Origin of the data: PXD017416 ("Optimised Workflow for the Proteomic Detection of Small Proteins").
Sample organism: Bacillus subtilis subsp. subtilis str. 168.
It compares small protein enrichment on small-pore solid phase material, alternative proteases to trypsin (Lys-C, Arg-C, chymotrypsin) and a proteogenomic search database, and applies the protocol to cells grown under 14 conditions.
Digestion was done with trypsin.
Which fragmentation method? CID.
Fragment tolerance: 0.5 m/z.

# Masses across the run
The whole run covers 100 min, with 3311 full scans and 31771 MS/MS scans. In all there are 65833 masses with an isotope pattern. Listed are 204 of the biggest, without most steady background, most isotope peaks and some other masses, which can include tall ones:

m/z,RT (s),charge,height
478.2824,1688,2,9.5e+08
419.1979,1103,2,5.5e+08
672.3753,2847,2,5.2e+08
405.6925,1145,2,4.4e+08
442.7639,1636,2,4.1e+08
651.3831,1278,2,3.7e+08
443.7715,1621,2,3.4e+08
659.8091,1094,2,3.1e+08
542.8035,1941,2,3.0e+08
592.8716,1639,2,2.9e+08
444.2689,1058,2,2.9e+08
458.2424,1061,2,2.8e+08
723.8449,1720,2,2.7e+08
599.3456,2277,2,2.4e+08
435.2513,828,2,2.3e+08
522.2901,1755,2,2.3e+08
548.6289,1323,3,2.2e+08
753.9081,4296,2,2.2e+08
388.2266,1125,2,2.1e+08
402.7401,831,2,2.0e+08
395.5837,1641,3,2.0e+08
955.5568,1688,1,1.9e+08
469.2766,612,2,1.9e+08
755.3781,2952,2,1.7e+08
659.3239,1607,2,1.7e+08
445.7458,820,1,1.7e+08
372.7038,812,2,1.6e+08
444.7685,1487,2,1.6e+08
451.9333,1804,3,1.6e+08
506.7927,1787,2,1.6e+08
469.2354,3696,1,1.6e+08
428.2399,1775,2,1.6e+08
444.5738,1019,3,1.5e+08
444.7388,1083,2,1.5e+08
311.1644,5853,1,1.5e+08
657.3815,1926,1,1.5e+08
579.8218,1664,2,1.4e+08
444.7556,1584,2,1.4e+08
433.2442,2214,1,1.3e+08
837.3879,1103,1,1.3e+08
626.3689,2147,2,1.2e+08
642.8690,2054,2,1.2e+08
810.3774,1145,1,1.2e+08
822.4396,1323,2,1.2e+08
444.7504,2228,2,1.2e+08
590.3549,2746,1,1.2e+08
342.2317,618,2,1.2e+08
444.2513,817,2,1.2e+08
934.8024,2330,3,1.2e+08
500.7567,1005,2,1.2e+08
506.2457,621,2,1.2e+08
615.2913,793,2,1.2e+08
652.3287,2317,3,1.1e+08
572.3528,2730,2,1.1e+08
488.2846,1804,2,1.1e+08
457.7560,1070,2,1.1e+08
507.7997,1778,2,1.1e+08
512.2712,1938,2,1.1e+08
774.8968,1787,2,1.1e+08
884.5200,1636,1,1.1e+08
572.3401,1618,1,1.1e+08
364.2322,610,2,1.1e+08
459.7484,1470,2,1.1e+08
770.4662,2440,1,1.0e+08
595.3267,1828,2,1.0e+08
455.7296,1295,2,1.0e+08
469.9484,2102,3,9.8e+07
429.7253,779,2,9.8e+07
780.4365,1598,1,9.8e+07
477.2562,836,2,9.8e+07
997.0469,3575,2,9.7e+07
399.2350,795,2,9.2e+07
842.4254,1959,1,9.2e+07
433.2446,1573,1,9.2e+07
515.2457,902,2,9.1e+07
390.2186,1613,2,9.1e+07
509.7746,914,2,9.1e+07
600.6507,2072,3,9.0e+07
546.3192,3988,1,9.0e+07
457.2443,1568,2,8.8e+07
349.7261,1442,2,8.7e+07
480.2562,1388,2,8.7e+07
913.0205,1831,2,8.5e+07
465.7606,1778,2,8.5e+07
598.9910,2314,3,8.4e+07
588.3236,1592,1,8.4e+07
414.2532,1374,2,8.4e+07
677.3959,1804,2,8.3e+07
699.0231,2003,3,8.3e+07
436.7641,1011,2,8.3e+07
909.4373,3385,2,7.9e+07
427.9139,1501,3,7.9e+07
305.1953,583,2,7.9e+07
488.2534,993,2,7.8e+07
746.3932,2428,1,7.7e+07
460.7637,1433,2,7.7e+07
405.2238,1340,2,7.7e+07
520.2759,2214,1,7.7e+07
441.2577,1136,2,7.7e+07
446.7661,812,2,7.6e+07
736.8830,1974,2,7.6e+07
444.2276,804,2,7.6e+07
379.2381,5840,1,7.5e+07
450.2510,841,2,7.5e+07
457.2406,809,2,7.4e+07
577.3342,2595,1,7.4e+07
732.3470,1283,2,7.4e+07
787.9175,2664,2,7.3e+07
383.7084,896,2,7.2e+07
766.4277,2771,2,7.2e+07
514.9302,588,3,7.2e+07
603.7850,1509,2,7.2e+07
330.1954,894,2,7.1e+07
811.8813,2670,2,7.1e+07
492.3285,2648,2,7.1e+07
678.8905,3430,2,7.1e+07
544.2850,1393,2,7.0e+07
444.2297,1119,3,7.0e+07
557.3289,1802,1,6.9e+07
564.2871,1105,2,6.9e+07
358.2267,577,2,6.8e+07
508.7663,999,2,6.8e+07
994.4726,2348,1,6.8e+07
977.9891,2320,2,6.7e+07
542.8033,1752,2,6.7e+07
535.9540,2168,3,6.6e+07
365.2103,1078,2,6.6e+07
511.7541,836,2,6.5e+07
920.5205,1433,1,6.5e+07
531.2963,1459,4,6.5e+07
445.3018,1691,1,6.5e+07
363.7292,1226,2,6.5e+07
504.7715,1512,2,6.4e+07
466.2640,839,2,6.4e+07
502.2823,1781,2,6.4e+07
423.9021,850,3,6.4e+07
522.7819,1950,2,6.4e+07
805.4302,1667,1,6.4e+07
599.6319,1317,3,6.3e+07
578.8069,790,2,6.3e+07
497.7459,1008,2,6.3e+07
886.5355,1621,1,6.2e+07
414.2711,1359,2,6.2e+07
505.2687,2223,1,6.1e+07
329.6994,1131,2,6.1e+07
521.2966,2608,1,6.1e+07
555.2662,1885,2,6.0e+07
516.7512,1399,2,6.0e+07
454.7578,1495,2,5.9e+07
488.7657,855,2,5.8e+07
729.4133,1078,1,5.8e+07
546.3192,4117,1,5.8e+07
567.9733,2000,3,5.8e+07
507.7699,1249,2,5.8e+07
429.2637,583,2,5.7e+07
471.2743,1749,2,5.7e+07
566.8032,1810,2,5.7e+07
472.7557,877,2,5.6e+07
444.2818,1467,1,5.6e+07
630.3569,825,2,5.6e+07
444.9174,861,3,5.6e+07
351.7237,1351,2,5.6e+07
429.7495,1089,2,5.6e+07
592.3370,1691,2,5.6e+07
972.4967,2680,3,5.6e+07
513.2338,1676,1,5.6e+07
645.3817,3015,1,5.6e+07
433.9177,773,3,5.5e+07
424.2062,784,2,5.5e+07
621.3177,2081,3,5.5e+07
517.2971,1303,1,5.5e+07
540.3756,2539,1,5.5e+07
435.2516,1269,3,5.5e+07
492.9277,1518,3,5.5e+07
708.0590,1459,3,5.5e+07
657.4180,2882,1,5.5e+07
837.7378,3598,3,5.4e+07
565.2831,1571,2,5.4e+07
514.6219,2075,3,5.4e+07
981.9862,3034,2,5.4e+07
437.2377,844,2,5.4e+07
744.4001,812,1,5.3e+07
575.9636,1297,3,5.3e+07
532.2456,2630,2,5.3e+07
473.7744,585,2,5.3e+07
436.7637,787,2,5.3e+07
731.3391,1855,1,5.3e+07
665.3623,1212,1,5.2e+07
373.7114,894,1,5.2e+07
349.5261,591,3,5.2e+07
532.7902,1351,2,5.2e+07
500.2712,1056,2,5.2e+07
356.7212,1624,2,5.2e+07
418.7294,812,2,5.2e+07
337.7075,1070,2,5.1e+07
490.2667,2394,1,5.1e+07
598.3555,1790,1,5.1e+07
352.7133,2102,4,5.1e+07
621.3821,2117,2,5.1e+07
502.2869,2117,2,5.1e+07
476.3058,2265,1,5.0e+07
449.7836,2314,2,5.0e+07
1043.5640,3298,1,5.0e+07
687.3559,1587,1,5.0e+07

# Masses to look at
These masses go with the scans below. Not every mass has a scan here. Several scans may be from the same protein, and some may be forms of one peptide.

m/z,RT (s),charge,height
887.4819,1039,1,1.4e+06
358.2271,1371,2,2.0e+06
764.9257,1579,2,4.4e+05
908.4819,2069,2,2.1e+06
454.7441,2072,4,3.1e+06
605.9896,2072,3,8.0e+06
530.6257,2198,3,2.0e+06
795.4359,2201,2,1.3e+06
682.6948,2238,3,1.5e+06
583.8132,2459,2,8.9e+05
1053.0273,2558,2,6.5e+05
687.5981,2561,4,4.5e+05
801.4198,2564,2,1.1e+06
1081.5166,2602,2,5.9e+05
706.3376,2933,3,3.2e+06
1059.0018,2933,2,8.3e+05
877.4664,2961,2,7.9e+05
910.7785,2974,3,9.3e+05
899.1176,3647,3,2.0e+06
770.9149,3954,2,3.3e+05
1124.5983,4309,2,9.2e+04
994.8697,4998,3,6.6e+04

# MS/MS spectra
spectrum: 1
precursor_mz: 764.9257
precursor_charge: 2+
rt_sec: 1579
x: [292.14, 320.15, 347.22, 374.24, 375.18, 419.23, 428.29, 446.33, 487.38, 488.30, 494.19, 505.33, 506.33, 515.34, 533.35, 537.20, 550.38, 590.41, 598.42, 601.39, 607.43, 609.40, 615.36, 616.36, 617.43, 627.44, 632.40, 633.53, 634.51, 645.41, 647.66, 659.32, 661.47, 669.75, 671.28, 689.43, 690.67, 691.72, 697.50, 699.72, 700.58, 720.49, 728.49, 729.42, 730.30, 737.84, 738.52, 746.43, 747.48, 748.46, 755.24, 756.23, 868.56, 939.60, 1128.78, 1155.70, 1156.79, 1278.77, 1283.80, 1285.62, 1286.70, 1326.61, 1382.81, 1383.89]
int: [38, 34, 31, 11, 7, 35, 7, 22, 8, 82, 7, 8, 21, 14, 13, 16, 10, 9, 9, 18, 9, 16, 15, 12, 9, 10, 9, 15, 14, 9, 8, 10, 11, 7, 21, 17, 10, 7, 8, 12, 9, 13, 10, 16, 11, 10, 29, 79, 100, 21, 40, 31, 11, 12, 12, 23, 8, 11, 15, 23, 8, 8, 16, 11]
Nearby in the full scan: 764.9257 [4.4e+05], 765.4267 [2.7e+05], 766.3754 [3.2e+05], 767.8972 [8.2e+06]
Peptide call: NSGRILNIASEAGVK
Probability: 0.70
Ions assigned: y4 = 374.24 | y6 = 590.41 | y7 = 661.47 | b7-17 = 738.52 | b8 = 868.56 | b9 = 939.60 | b11 = 1155.70 | b11 M+1 = 1156.79 | b13 = 1283.80 | b14 = 1382.81 | b14 M+1 = 1383.89

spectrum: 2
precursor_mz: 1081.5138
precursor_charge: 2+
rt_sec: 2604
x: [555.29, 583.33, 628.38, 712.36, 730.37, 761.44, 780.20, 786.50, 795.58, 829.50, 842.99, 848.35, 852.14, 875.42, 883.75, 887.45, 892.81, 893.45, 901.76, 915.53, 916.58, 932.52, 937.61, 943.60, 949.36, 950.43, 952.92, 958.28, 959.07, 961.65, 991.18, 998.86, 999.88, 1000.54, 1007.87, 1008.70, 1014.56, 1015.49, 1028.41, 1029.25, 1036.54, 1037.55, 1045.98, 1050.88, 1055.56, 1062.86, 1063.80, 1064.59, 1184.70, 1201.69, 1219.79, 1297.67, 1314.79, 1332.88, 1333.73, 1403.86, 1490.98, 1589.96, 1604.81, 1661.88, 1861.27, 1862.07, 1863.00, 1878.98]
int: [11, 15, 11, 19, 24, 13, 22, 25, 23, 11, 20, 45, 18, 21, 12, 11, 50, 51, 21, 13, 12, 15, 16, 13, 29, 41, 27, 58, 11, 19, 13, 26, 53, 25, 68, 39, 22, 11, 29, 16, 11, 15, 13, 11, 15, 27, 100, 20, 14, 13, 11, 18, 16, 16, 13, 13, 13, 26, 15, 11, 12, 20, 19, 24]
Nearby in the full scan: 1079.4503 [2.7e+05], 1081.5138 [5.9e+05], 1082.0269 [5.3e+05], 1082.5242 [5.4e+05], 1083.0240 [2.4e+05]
Peptide call: QETVDRTIEELSGYGTVHGA
Probability: 0.90
Ions assigned: b5-18 = 555.29 | b6-17 = 712.36 | y8 = 761.44 | y15^2 = 795.58 | y9 = 848.35 | y17-18^2 = 893.45 | a8 = 915.53 | b8 = 943.60 | y10 = 961.65 | b9-17 = 1055.56 | b10-17 = 1184.70 | b10 = 1201.69 | y12 = 1219.79 | b11-17 = 1297.67 | b11 = 1314.79 | y13 = 1332.88 | y13 M+1 = 1333.73 | y15 = 1589.96 | b14-17 = 1604.81 | b15-17 = 1661.88 | b17-17 = 1862.07 | b17-17 M+1 = 1863.00 | b17 = 1878.98

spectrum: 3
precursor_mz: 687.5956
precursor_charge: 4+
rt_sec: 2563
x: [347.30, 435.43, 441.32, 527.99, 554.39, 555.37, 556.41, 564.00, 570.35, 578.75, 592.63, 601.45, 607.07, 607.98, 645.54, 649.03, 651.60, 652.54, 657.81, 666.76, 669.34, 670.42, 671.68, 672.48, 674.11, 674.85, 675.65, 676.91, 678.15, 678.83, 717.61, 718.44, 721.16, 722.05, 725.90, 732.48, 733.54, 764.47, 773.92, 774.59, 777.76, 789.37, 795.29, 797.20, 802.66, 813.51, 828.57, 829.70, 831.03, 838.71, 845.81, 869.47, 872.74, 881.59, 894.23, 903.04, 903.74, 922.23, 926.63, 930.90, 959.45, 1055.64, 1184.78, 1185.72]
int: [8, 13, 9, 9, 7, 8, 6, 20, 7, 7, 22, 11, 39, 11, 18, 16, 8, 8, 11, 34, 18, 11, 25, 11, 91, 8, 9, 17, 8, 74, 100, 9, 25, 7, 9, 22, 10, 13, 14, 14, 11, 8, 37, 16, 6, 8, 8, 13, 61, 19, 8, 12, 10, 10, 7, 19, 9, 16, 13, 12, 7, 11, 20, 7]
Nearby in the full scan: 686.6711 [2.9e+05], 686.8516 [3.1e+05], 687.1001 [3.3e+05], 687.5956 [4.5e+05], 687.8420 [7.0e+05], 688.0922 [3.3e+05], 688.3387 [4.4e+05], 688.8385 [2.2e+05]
Peptide call: QETVDRTIEELSGYGTVHGAAADLSK
Probability: 0.99
Ions assigned: y3 = 347.30 | y9^2 = 435.43 | b5-18 = 555.37 | y12^2 = 564.00 | b10^2 = 601.45 | y13^2 = 645.54 | b11^2 = 657.81 | y14^2 = 674.11 | y15^2 = 717.61 | y21^3 = 725.90 | y8 = 732.48 | y8 M+1 = 733.54 | y16^2 = 773.92 | y23^3 = 797.20 | b7-17 = 813.51 | y24^3 or b15-18^2 = 831.03 | y17^2 = 838.71 | y9 = 869.47 | b16-18^2 = 881.59 | y18^2 = 903.04 | y19^2 = 959.45

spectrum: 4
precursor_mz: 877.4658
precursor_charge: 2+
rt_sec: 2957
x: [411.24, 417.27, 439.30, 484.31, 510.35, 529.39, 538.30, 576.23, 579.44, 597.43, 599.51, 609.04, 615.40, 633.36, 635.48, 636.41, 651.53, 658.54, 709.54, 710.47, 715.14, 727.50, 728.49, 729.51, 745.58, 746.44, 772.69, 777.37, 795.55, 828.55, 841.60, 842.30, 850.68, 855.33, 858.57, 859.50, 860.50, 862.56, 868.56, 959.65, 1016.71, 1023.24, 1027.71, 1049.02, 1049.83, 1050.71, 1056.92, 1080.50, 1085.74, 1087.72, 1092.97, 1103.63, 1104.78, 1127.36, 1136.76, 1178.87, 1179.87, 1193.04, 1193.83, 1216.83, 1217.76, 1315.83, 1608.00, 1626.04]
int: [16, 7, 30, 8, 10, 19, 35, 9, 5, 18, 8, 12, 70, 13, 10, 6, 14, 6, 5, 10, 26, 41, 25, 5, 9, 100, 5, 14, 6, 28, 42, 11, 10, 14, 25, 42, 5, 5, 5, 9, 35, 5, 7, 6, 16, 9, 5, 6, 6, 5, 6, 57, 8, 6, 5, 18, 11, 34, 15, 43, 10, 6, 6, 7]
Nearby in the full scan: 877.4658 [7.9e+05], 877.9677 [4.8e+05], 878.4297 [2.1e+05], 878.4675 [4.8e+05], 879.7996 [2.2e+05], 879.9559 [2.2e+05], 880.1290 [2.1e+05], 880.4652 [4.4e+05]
Peptide call: (-17.03)-QVDLVLSGMTPTPERK
Probability: 0.90
Ions assigned: a4 = 411.24 | b4 = 439.30 | a5 = 510.35 | y4 = 529.39 | b5 = 538.30 | y11^2 = 609.04 | b6-18 = 633.36 | b6 = 651.53 | y12^2 = 658.54 | y6-18 = 709.54 | a7 or y6-17 = 710.47 | y13^2 = 715.14 | y6 = 727.50 | y6 M+1 = 728.49 | y14^2 = 772.69 | b8 = 795.55 | y7 = 828.55 | prec-18^2 = 868.56 | y8 = 959.65 | y9 = 1016.71 | b10 = 1027.71 | y10-18 = 1085.74 | y10 = 1103.63 | y10 M+1 = 1104.78 | y11 = 1216.83 | y11 M+1 = 1217.76 | y12 = 1315.83 | b15 = 1608.00 | y15-17 = 1626.04

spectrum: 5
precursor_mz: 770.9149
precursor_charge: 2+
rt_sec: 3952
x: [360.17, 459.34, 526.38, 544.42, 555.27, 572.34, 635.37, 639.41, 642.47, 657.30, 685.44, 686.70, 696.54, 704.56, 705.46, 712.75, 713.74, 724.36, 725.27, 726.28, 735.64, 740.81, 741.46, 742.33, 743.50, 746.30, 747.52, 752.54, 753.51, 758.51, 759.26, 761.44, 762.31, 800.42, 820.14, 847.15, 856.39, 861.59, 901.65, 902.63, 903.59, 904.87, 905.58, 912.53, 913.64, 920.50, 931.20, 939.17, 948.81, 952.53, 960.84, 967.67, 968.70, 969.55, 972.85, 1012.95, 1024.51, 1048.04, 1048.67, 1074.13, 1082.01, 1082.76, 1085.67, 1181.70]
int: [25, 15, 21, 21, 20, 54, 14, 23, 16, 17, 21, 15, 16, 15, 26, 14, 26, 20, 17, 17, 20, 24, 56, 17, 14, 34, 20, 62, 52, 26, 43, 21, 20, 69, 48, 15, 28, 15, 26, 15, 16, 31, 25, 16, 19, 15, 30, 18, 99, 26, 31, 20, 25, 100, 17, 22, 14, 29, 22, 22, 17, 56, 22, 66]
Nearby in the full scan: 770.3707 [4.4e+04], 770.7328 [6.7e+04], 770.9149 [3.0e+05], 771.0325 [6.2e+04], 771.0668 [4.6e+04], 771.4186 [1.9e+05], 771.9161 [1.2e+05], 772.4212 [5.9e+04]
Peptide call: VNEIGDIDILVNNL
Probability: 0.99
Ions assigned: y3 = 360.17 | y4 = 459.34 | y5 = 572.34 | y6 = 685.44 | b7-17 = 724.36 | b7 = 741.46 | b7 M+1 = 742.33 | y7 = 800.42 | b8 = 856.39 | y8 = 913.64 | b9-17 = 952.53 | b9 = 969.55 | y10 = 1085.67 | b11 = 1181.70

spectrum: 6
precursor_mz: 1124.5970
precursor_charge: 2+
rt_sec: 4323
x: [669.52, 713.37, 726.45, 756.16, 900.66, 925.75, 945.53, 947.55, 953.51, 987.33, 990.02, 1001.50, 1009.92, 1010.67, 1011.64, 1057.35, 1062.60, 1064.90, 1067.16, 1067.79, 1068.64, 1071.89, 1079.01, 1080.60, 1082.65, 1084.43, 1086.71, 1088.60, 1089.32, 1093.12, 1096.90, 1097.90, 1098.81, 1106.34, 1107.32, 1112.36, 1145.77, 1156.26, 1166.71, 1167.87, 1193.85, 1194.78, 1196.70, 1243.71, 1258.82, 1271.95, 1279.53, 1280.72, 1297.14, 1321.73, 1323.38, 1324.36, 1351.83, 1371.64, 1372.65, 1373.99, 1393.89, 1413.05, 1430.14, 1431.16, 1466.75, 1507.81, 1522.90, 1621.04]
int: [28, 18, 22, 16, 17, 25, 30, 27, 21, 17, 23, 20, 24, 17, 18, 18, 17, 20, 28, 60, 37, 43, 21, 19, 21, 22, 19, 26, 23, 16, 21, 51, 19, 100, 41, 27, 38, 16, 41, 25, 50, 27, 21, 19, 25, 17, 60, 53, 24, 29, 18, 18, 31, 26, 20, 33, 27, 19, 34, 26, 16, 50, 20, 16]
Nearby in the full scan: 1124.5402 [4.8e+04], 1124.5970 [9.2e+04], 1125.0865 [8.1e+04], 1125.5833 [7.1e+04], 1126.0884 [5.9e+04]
Compared with scan 5, this peptide measures about 707.36 Da heavier. Shifted by that mass: that scan's y3 to 1067.79 (y9 here), y4 to 1166.71 (y10 here), y5 to 1279.53 (y11 here), y7 to 1507.81 (y13 here), y8 to 1621.04 (y14 here).
Peptide call: VNEIGDIDILVNNLGFFEVK
Probability: 0.90
Ions assigned: y5 = 669.52 | a7 = 713.37 | y6 = 726.45 | y8 = 953.51 | y9 = 1067.79 | y9 M+1 = 1068.64 | b10 = 1082.65 | y10 = 1166.71 | y10 M+1 = 1167.87 | y11 = 1279.53 | y11 M+1 = 1280.72 | y13 = 1507.81 | b14 = 1522.90 | y14 = 1621.04

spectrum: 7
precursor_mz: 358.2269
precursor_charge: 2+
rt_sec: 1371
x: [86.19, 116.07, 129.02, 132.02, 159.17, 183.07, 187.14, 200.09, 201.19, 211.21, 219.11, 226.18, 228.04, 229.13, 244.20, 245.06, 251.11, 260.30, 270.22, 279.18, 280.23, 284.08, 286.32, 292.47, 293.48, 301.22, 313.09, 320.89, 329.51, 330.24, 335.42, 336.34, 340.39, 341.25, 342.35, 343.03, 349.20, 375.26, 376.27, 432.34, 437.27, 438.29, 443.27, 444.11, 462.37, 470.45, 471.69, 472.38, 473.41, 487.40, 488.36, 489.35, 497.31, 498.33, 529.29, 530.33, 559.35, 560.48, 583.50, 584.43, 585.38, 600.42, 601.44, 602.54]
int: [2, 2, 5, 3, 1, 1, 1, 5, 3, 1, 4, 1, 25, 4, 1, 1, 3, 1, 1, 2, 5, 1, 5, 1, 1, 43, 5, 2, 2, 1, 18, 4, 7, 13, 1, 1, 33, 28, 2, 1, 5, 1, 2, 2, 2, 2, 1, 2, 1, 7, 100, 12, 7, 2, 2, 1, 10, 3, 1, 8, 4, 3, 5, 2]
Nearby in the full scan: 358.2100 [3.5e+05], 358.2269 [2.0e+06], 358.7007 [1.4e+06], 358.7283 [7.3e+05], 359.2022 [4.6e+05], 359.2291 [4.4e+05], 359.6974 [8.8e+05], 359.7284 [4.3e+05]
Peptide call: GGIIRSL
Probability: 0.99
Ions assigned: y1 = 132.02 | a3 = 200.09 | y2 = 219.11 | b3 = 228.04 | y5^2 = 301.22 | b4 = 341.25 | prec-18^2 = 349.20 | y3 = 375.26 | y3 M+1 = 376.27 | y4 = 488.36 | y4 M+1 = 489.35 | b5 = 497.31 | b5 M+1 = 498.33 | b6 or y5-17 = 584.43 | y5 = 601.44 | y5 M+1 = 602.54

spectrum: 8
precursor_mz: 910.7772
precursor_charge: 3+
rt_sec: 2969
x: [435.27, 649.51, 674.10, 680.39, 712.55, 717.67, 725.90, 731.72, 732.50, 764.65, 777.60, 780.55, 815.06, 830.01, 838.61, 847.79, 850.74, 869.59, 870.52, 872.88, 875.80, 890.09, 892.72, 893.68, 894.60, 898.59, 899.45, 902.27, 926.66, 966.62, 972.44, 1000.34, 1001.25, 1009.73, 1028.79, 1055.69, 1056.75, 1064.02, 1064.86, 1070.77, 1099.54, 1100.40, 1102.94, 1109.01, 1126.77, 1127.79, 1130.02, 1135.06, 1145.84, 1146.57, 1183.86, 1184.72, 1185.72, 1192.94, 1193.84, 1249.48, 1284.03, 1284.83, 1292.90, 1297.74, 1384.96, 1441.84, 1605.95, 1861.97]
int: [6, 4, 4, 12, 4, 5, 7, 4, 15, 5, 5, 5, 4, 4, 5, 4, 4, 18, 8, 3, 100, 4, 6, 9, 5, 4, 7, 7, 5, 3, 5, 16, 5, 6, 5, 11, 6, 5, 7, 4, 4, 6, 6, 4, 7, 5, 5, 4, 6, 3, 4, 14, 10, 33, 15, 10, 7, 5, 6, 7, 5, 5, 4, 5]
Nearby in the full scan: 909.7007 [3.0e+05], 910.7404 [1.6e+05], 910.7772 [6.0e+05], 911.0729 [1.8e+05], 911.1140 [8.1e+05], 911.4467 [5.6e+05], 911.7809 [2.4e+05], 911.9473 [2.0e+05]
Against scan 3, this peptide measures about 17.04 Da lighter. Recurring here: scan 3's y8, y9, y15^2 and y17^2. Shifted by that mass, divided by the ion's charge: scan 3's b11^2 to 649.51.
Peptide call: (-17.03)-QETVDRTIEELSGYGTVHGAAADLSK
Probability: 0.99
Ions assigned: b11^2 = 649.51 | y15^2 = 717.67 | y8 = 732.50 | y17^2 = 838.61 | y9 = 869.59 | y9 M+1 = 870.52 | a8 = 898.59 | b8 = 926.66 | b18^2 = 1000.34 | b19^2 = 1028.79 | b9 = 1055.69 | b9 M+1 = 1056.75 | y12 = 1126.77 | y12 M+1 = 1127.79 | y22^2 = 1145.84 | b10 = 1184.72 | b10 M+1 = 1185.72 | b23^2 = 1192.94 | b24^2 = 1249.48 | b25^2 = 1292.90 | b11 = 1297.74 | b13 = 1441.84 | b17 = 1861.97

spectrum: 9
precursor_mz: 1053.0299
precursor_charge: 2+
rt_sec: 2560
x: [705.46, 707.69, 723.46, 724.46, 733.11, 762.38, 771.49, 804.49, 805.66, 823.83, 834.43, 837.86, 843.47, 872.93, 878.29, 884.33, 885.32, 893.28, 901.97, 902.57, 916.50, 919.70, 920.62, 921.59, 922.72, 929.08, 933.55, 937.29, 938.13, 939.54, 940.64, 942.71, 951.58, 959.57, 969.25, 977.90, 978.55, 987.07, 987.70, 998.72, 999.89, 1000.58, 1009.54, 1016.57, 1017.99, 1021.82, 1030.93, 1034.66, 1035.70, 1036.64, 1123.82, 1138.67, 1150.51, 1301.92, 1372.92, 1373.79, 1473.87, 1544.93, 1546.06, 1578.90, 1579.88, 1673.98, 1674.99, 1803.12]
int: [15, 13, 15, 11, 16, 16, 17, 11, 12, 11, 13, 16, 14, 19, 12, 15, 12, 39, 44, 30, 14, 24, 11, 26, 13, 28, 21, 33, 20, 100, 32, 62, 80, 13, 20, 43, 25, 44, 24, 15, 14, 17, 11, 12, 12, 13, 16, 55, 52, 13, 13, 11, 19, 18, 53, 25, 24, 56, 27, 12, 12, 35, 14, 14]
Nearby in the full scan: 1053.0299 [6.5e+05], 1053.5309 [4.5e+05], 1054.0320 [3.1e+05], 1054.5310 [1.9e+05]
Peptide call: VNEPTSLIQRYATAEEVAN
Probability: 0.99
Ions assigned: b7-18 = 723.46 | y8 = 804.49 | b16^2 = 901.97 | b17^2 = 951.58 | b18^2 = 987.07 | y10 = 1123.82 | b10 = 1138.67 | b11 = 1301.92 | b12 = 1372.92 | b12 M+1 = 1373.79 | b13 = 1473.87 | b14 = 1544.93 | b14 M+1 = 1546.06 | b15 = 1673.98 | b15 M+1 = 1674.99 | b16 = 1803.12

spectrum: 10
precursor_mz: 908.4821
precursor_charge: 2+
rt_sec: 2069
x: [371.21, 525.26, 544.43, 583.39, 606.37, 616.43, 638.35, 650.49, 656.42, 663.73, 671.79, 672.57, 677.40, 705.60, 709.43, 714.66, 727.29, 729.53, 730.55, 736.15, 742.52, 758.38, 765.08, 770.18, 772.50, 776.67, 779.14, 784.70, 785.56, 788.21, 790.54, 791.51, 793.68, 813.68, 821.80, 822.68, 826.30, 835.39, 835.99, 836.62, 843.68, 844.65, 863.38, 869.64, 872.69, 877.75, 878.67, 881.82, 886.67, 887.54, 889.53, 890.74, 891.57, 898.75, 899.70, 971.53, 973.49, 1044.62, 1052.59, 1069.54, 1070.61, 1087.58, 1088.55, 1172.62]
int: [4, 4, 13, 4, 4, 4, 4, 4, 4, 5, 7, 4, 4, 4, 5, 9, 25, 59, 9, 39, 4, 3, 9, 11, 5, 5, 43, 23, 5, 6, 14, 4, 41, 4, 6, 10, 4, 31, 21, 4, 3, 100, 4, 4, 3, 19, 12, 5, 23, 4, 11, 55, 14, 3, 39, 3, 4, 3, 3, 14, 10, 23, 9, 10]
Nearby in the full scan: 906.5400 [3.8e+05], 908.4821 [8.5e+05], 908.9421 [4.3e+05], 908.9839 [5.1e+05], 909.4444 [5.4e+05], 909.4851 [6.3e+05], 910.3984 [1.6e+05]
Peptide call: TEDRNRISDLVQEIK
Probability: 0.99
Ions assigned: y3-18 = 371.21 | b9^2 = 544.43 | b12^2 = 714.66 | y6 = 729.53 | y6 M+1 = 730.55 | y12^2 = 736.15 | b6 = 772.50 | b13^2 = 779.14 | y13-18^2 = 784.70 | y13^2 = 793.68 | b14^2 = 835.39 | y7 = 844.65 | prec-18^2 = 899.70 | y9 = 1044.62 | b9-18 = 1069.54 | b9 = 1087.58 | b9 M+1 = 1088.55 | a10 = 1172.62

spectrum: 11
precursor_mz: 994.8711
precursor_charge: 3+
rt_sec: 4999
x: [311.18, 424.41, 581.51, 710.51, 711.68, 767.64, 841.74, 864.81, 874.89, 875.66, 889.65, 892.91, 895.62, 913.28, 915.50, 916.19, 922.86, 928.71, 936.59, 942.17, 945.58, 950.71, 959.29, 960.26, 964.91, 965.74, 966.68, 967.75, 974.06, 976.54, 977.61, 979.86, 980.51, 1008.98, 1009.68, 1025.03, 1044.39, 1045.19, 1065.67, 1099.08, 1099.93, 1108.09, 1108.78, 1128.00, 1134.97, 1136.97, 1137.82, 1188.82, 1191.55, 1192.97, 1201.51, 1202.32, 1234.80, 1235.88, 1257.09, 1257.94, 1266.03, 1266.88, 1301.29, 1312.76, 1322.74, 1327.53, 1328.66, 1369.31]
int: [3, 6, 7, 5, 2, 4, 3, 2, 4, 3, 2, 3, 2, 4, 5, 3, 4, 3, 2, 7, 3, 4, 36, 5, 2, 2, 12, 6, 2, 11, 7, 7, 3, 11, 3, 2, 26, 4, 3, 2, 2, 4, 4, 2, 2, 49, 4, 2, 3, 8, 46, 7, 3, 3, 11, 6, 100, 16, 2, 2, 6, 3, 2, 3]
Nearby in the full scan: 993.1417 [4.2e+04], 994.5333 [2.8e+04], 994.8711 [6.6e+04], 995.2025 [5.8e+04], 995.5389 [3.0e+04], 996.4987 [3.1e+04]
Peptide call: no peptide assigned

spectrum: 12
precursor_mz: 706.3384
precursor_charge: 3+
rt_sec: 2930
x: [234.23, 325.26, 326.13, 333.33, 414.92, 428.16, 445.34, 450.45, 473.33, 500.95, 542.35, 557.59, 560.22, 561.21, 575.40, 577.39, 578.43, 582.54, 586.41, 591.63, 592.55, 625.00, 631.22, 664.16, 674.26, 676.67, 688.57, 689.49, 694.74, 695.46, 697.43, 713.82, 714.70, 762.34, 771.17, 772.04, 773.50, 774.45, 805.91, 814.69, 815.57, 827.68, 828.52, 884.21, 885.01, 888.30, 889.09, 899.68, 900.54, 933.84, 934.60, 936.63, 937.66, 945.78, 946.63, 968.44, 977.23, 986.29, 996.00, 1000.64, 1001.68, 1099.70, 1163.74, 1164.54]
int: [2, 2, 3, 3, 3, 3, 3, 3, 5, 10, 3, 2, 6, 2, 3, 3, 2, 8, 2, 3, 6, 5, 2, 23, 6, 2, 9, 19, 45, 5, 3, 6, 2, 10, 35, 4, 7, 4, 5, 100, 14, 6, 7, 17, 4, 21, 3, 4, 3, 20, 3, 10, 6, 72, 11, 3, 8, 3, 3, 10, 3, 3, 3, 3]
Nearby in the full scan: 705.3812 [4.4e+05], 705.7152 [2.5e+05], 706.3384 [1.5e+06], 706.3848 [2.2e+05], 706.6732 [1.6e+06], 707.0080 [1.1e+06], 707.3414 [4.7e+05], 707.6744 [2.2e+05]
Peptide call: QVDFSDVYYTANHMIVSK
Probability: 0.99
Ions assigned: y2 = 234.23 | b3-17 = 326.13 | y3 = 333.33 | y9^2 = 500.95 | y10^2 = 582.54 | b6-18 = 674.26 | y13^2 or b13^2 = 771.17 | y14^2 = 814.69 | y7 = 828.52 | y15^2 = 888.30 | b16-18^2 or b16-17^2 = 933.84 | y16^2 = 945.78 | y9 = 1000.64 | y9 M+1 = 1001.68 | y10 = 1163.74

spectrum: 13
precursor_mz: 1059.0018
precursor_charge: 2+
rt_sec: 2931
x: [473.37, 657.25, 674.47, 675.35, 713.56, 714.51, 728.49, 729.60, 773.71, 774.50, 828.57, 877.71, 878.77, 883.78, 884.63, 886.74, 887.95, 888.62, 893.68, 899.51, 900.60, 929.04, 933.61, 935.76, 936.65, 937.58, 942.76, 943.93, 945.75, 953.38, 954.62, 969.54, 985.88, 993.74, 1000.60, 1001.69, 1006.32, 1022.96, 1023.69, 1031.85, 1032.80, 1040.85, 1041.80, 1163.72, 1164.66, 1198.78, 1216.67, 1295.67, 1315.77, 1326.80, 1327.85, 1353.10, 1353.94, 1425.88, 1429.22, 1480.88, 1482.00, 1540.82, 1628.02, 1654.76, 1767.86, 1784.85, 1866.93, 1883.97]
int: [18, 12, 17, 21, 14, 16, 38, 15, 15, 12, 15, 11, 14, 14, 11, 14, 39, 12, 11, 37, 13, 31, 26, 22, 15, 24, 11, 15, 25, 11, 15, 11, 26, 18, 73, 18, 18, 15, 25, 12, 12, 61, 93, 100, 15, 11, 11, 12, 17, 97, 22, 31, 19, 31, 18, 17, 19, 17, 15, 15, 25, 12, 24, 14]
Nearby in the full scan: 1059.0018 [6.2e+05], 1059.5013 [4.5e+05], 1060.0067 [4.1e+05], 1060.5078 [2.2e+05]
The same neutral mass as scan 12, at another charge and at about the same time. The peaks in common include that scan's y7, y9, y10, y15^2 and y16^2.
Peptide call: QVDFSDVYYTANHMIVSK
Probability: 0.99
Ions assigned: b4-17 = 473.37 | b6-18 = 674.47 | b6-17 = 675.35 | y12^2 = 713.56 | y6 = 714.51 | y7 = 828.57 | y15^2 = 887.95 | y8 = 899.51 | y8 M+1 = 900.60 | b8-17 = 937.58 | b16^2 = 942.76 | y16^2 = 945.75 | b8 = 954.62 | y9 = 1000.60 | y9 M+1 = 1001.69 | y10 = 1163.72 | y10 M+1 = 1164.66 | y11 = 1326.80 | y11 M+1 = 1327.85 | y12 = 1425.88 | y13 or b13 = 1540.82 | y14 = 1628.02 | b14-17 = 1654.76 | b15-17 = 1767.86 | b15 = 1784.85 | b16-17 = 1866.93 | b16 = 1883.97

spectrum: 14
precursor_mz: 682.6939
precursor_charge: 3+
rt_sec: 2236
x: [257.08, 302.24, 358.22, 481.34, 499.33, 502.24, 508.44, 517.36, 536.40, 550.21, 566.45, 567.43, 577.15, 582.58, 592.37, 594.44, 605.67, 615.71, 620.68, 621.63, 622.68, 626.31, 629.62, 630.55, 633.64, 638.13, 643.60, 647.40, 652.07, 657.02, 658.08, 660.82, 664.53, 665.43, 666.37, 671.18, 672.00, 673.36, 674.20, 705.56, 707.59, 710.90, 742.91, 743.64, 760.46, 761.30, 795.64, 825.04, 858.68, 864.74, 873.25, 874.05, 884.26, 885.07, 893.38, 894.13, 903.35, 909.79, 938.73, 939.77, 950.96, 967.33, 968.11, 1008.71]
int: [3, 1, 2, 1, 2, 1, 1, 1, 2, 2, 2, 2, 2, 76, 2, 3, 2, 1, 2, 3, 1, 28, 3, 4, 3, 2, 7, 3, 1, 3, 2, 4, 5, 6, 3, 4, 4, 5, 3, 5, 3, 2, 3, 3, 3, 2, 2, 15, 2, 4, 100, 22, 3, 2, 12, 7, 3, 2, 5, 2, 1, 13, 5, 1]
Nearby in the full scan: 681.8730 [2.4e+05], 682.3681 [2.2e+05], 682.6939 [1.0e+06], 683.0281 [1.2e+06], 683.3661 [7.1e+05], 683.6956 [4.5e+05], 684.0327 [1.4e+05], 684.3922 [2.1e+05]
Peptide call: IGMPYAQPDRIVIETTNK
Probability: 0.99
Ions assigned: y15^3 = 582.58 | y16^3 = 626.31 | y11^2 = 643.60 | y6 = 705.56 | y12^2 = 707.59 | y13^2 = 742.91 | y15^2 = 873.25 | b16^2 = 893.38 | y16^2 = 938.73 | y17^2 = 967.33

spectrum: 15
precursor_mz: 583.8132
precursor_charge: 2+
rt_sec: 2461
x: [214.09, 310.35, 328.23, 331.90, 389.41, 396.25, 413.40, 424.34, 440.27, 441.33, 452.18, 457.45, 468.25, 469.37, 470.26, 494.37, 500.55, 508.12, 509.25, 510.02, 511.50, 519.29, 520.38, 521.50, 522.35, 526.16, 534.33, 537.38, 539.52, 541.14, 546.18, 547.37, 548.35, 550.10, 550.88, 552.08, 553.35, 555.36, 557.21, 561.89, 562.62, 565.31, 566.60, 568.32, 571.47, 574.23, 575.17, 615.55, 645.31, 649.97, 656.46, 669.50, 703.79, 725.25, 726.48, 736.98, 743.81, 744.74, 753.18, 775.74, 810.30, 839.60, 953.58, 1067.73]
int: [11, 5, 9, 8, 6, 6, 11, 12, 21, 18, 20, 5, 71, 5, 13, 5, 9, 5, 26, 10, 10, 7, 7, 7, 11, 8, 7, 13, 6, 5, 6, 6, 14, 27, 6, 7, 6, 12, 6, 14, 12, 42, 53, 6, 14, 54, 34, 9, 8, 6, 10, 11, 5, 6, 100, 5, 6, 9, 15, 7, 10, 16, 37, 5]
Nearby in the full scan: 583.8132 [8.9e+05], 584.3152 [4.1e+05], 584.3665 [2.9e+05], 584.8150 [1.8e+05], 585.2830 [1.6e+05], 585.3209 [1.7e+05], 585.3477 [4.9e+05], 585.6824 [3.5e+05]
Relative to scan 6, this peptide measures about 1081.57 Da lighter. Recurring here: that scan's y5, y6, y8 and y9. Shifted by that mass: that scan's b14 to 441.33 (b4 here).
Peptide call: VNNLGFFEVK
Probability: 0.99
Ions assigned: b2 = 214.09 | b3-18 = 310.35 | b3 = 328.23 | a4 = 413.40 | b4-17 = 424.34 | b4 = 441.33 | y4 = 522.35 | y9^2 = 534.33 | b6 = 645.31 | y5 = 669.50 | y6 = 726.48 | y7 = 839.60 | y8 = 953.58 | y9 = 1067.73

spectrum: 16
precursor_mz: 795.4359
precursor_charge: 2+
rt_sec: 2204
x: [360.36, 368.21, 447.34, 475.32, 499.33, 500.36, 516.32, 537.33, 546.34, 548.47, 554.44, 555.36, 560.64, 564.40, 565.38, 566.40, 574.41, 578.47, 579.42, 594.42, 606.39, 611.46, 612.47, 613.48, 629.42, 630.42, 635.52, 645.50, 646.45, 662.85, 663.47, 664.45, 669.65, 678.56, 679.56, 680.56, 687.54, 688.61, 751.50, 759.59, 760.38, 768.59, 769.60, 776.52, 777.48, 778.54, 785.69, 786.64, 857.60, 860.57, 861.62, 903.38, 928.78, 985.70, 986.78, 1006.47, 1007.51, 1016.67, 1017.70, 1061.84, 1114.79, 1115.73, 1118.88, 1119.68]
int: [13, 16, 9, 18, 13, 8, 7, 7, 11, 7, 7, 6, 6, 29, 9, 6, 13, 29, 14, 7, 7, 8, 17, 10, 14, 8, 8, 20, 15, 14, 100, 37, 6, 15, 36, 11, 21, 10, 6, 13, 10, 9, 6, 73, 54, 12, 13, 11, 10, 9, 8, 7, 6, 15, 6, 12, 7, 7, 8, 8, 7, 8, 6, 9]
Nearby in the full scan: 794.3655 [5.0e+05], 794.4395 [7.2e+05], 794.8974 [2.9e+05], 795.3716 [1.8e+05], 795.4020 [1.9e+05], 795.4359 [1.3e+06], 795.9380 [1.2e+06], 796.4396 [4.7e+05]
Peptide call: SFLQEGAAVIVN(+0.98)GRK
Probability: 0.95
Ions assigned: y3 = 360.36 | y4 = 475.32 | y5 = 574.41 | y13^2 = 678.56 | y6 = 687.54 | y6 M+1 = 688.61 | y7-18 = 768.59 | a8 = 776.52 | y8 = 857.60 | y9 = 928.78 | y10 = 985.70 | y10 M+1 = 986.78 | b10 = 1016.67 | y11 = 1114.79 | b11 = 1115.73

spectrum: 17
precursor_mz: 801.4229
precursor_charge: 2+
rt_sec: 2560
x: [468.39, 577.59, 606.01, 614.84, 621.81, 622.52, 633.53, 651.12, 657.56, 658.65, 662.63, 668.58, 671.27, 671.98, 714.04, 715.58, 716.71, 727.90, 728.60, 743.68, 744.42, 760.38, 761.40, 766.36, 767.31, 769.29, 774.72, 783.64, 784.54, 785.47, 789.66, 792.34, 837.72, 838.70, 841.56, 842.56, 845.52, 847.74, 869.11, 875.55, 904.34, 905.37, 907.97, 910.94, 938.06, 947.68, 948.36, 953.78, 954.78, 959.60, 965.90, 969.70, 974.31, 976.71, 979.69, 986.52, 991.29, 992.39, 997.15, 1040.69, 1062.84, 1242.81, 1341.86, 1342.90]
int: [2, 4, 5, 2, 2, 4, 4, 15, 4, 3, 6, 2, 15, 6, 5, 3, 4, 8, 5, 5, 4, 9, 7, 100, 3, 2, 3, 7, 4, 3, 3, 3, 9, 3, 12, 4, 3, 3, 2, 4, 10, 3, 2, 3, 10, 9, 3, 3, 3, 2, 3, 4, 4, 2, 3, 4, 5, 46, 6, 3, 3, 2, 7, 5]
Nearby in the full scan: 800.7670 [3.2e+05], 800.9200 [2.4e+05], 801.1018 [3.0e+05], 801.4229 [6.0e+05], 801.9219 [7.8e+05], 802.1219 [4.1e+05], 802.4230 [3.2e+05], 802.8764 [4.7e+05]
Peptide call: IGMPYAQPDRIVIE
Probability: 0.99
Ions assigned: b6 = 633.53 | y11^2 = 651.12 | b12^2 = 671.27 | b13^2 = 727.90 | y7 = 841.56 | y7 M+1 = 842.56 | y8 = 969.70 | y9 = 1040.69 | b11 = 1242.81 | b12 = 1341.86 | b12 M+1 = 1342.90

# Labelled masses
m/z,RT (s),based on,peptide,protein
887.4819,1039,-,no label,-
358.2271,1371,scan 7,GGIIRSL,yvrD
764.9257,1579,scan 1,NSGRILNIASEAGVK (uncertain),"yvrD, if the peptide is right"
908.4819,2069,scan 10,TEDRNRISDLVQEIK,artP
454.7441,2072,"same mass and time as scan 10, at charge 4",TEDRNRISDLVQEIK,artP
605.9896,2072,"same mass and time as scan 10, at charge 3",TEDRNRISDLVQEIK,artP
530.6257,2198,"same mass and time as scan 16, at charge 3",SFLQEGAAVIVN(+0.98)GRK,yvrD
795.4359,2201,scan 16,SFLQEGAAVIVN(+0.98)GRK,yvrD
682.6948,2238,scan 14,IGMPYAQPDRIVIETTNK,sunI
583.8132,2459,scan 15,VNNLGFFEVK,yvrD
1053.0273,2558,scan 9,VNEPTSLIQRYATAEEVAN,yvrD
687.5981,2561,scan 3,QETVDRTIEELSGYGTVHGAAADLSK,yvrD
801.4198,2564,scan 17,IGMPYAQPDRIVIE,sunI
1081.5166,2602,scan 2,QETVDRTIEELSGYGTVHGA,yvrD
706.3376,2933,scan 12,QVDFSDVYYTANHMIVSK,artP
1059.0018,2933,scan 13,QVDFSDVYYTANHMIVSK,artP
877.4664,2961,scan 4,(-17.03)-QVDLVLSGMTPTPERK,artP
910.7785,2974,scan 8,(-17.03)-QETVDRTIEELSGYGTVHGAAADLSK,yvrD
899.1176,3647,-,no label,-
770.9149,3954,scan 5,VNEIGDIDILVNNL,yvrD
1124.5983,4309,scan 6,VNEIGDIDILVNNLGFFEVK,yvrD
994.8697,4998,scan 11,no label,-

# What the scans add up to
- Scans 2, 3, 5, 6, 7, 8, 9, 15 and 16: 8 peptides of Uncharacterized oxidoreductase YvrD (yvrD, O34782). These scans cover residues 26-66, 77-96, 217-235 and 257-263 of its 263 residues. Scan 1 may belong here too.
- Scans 4, 10, 12 and 13: 3 peptides of Arginine-binding extracellular protein ArtP (artP, P54535). These scans cover residues 90-105, 107-124 and 163-177 of its 255 residues.
- Scans 14 and 17: 2 peptides of Sublancin immunity protein SunI (sunI, O31989). These scans cover residues 67-84 of its 105 residues.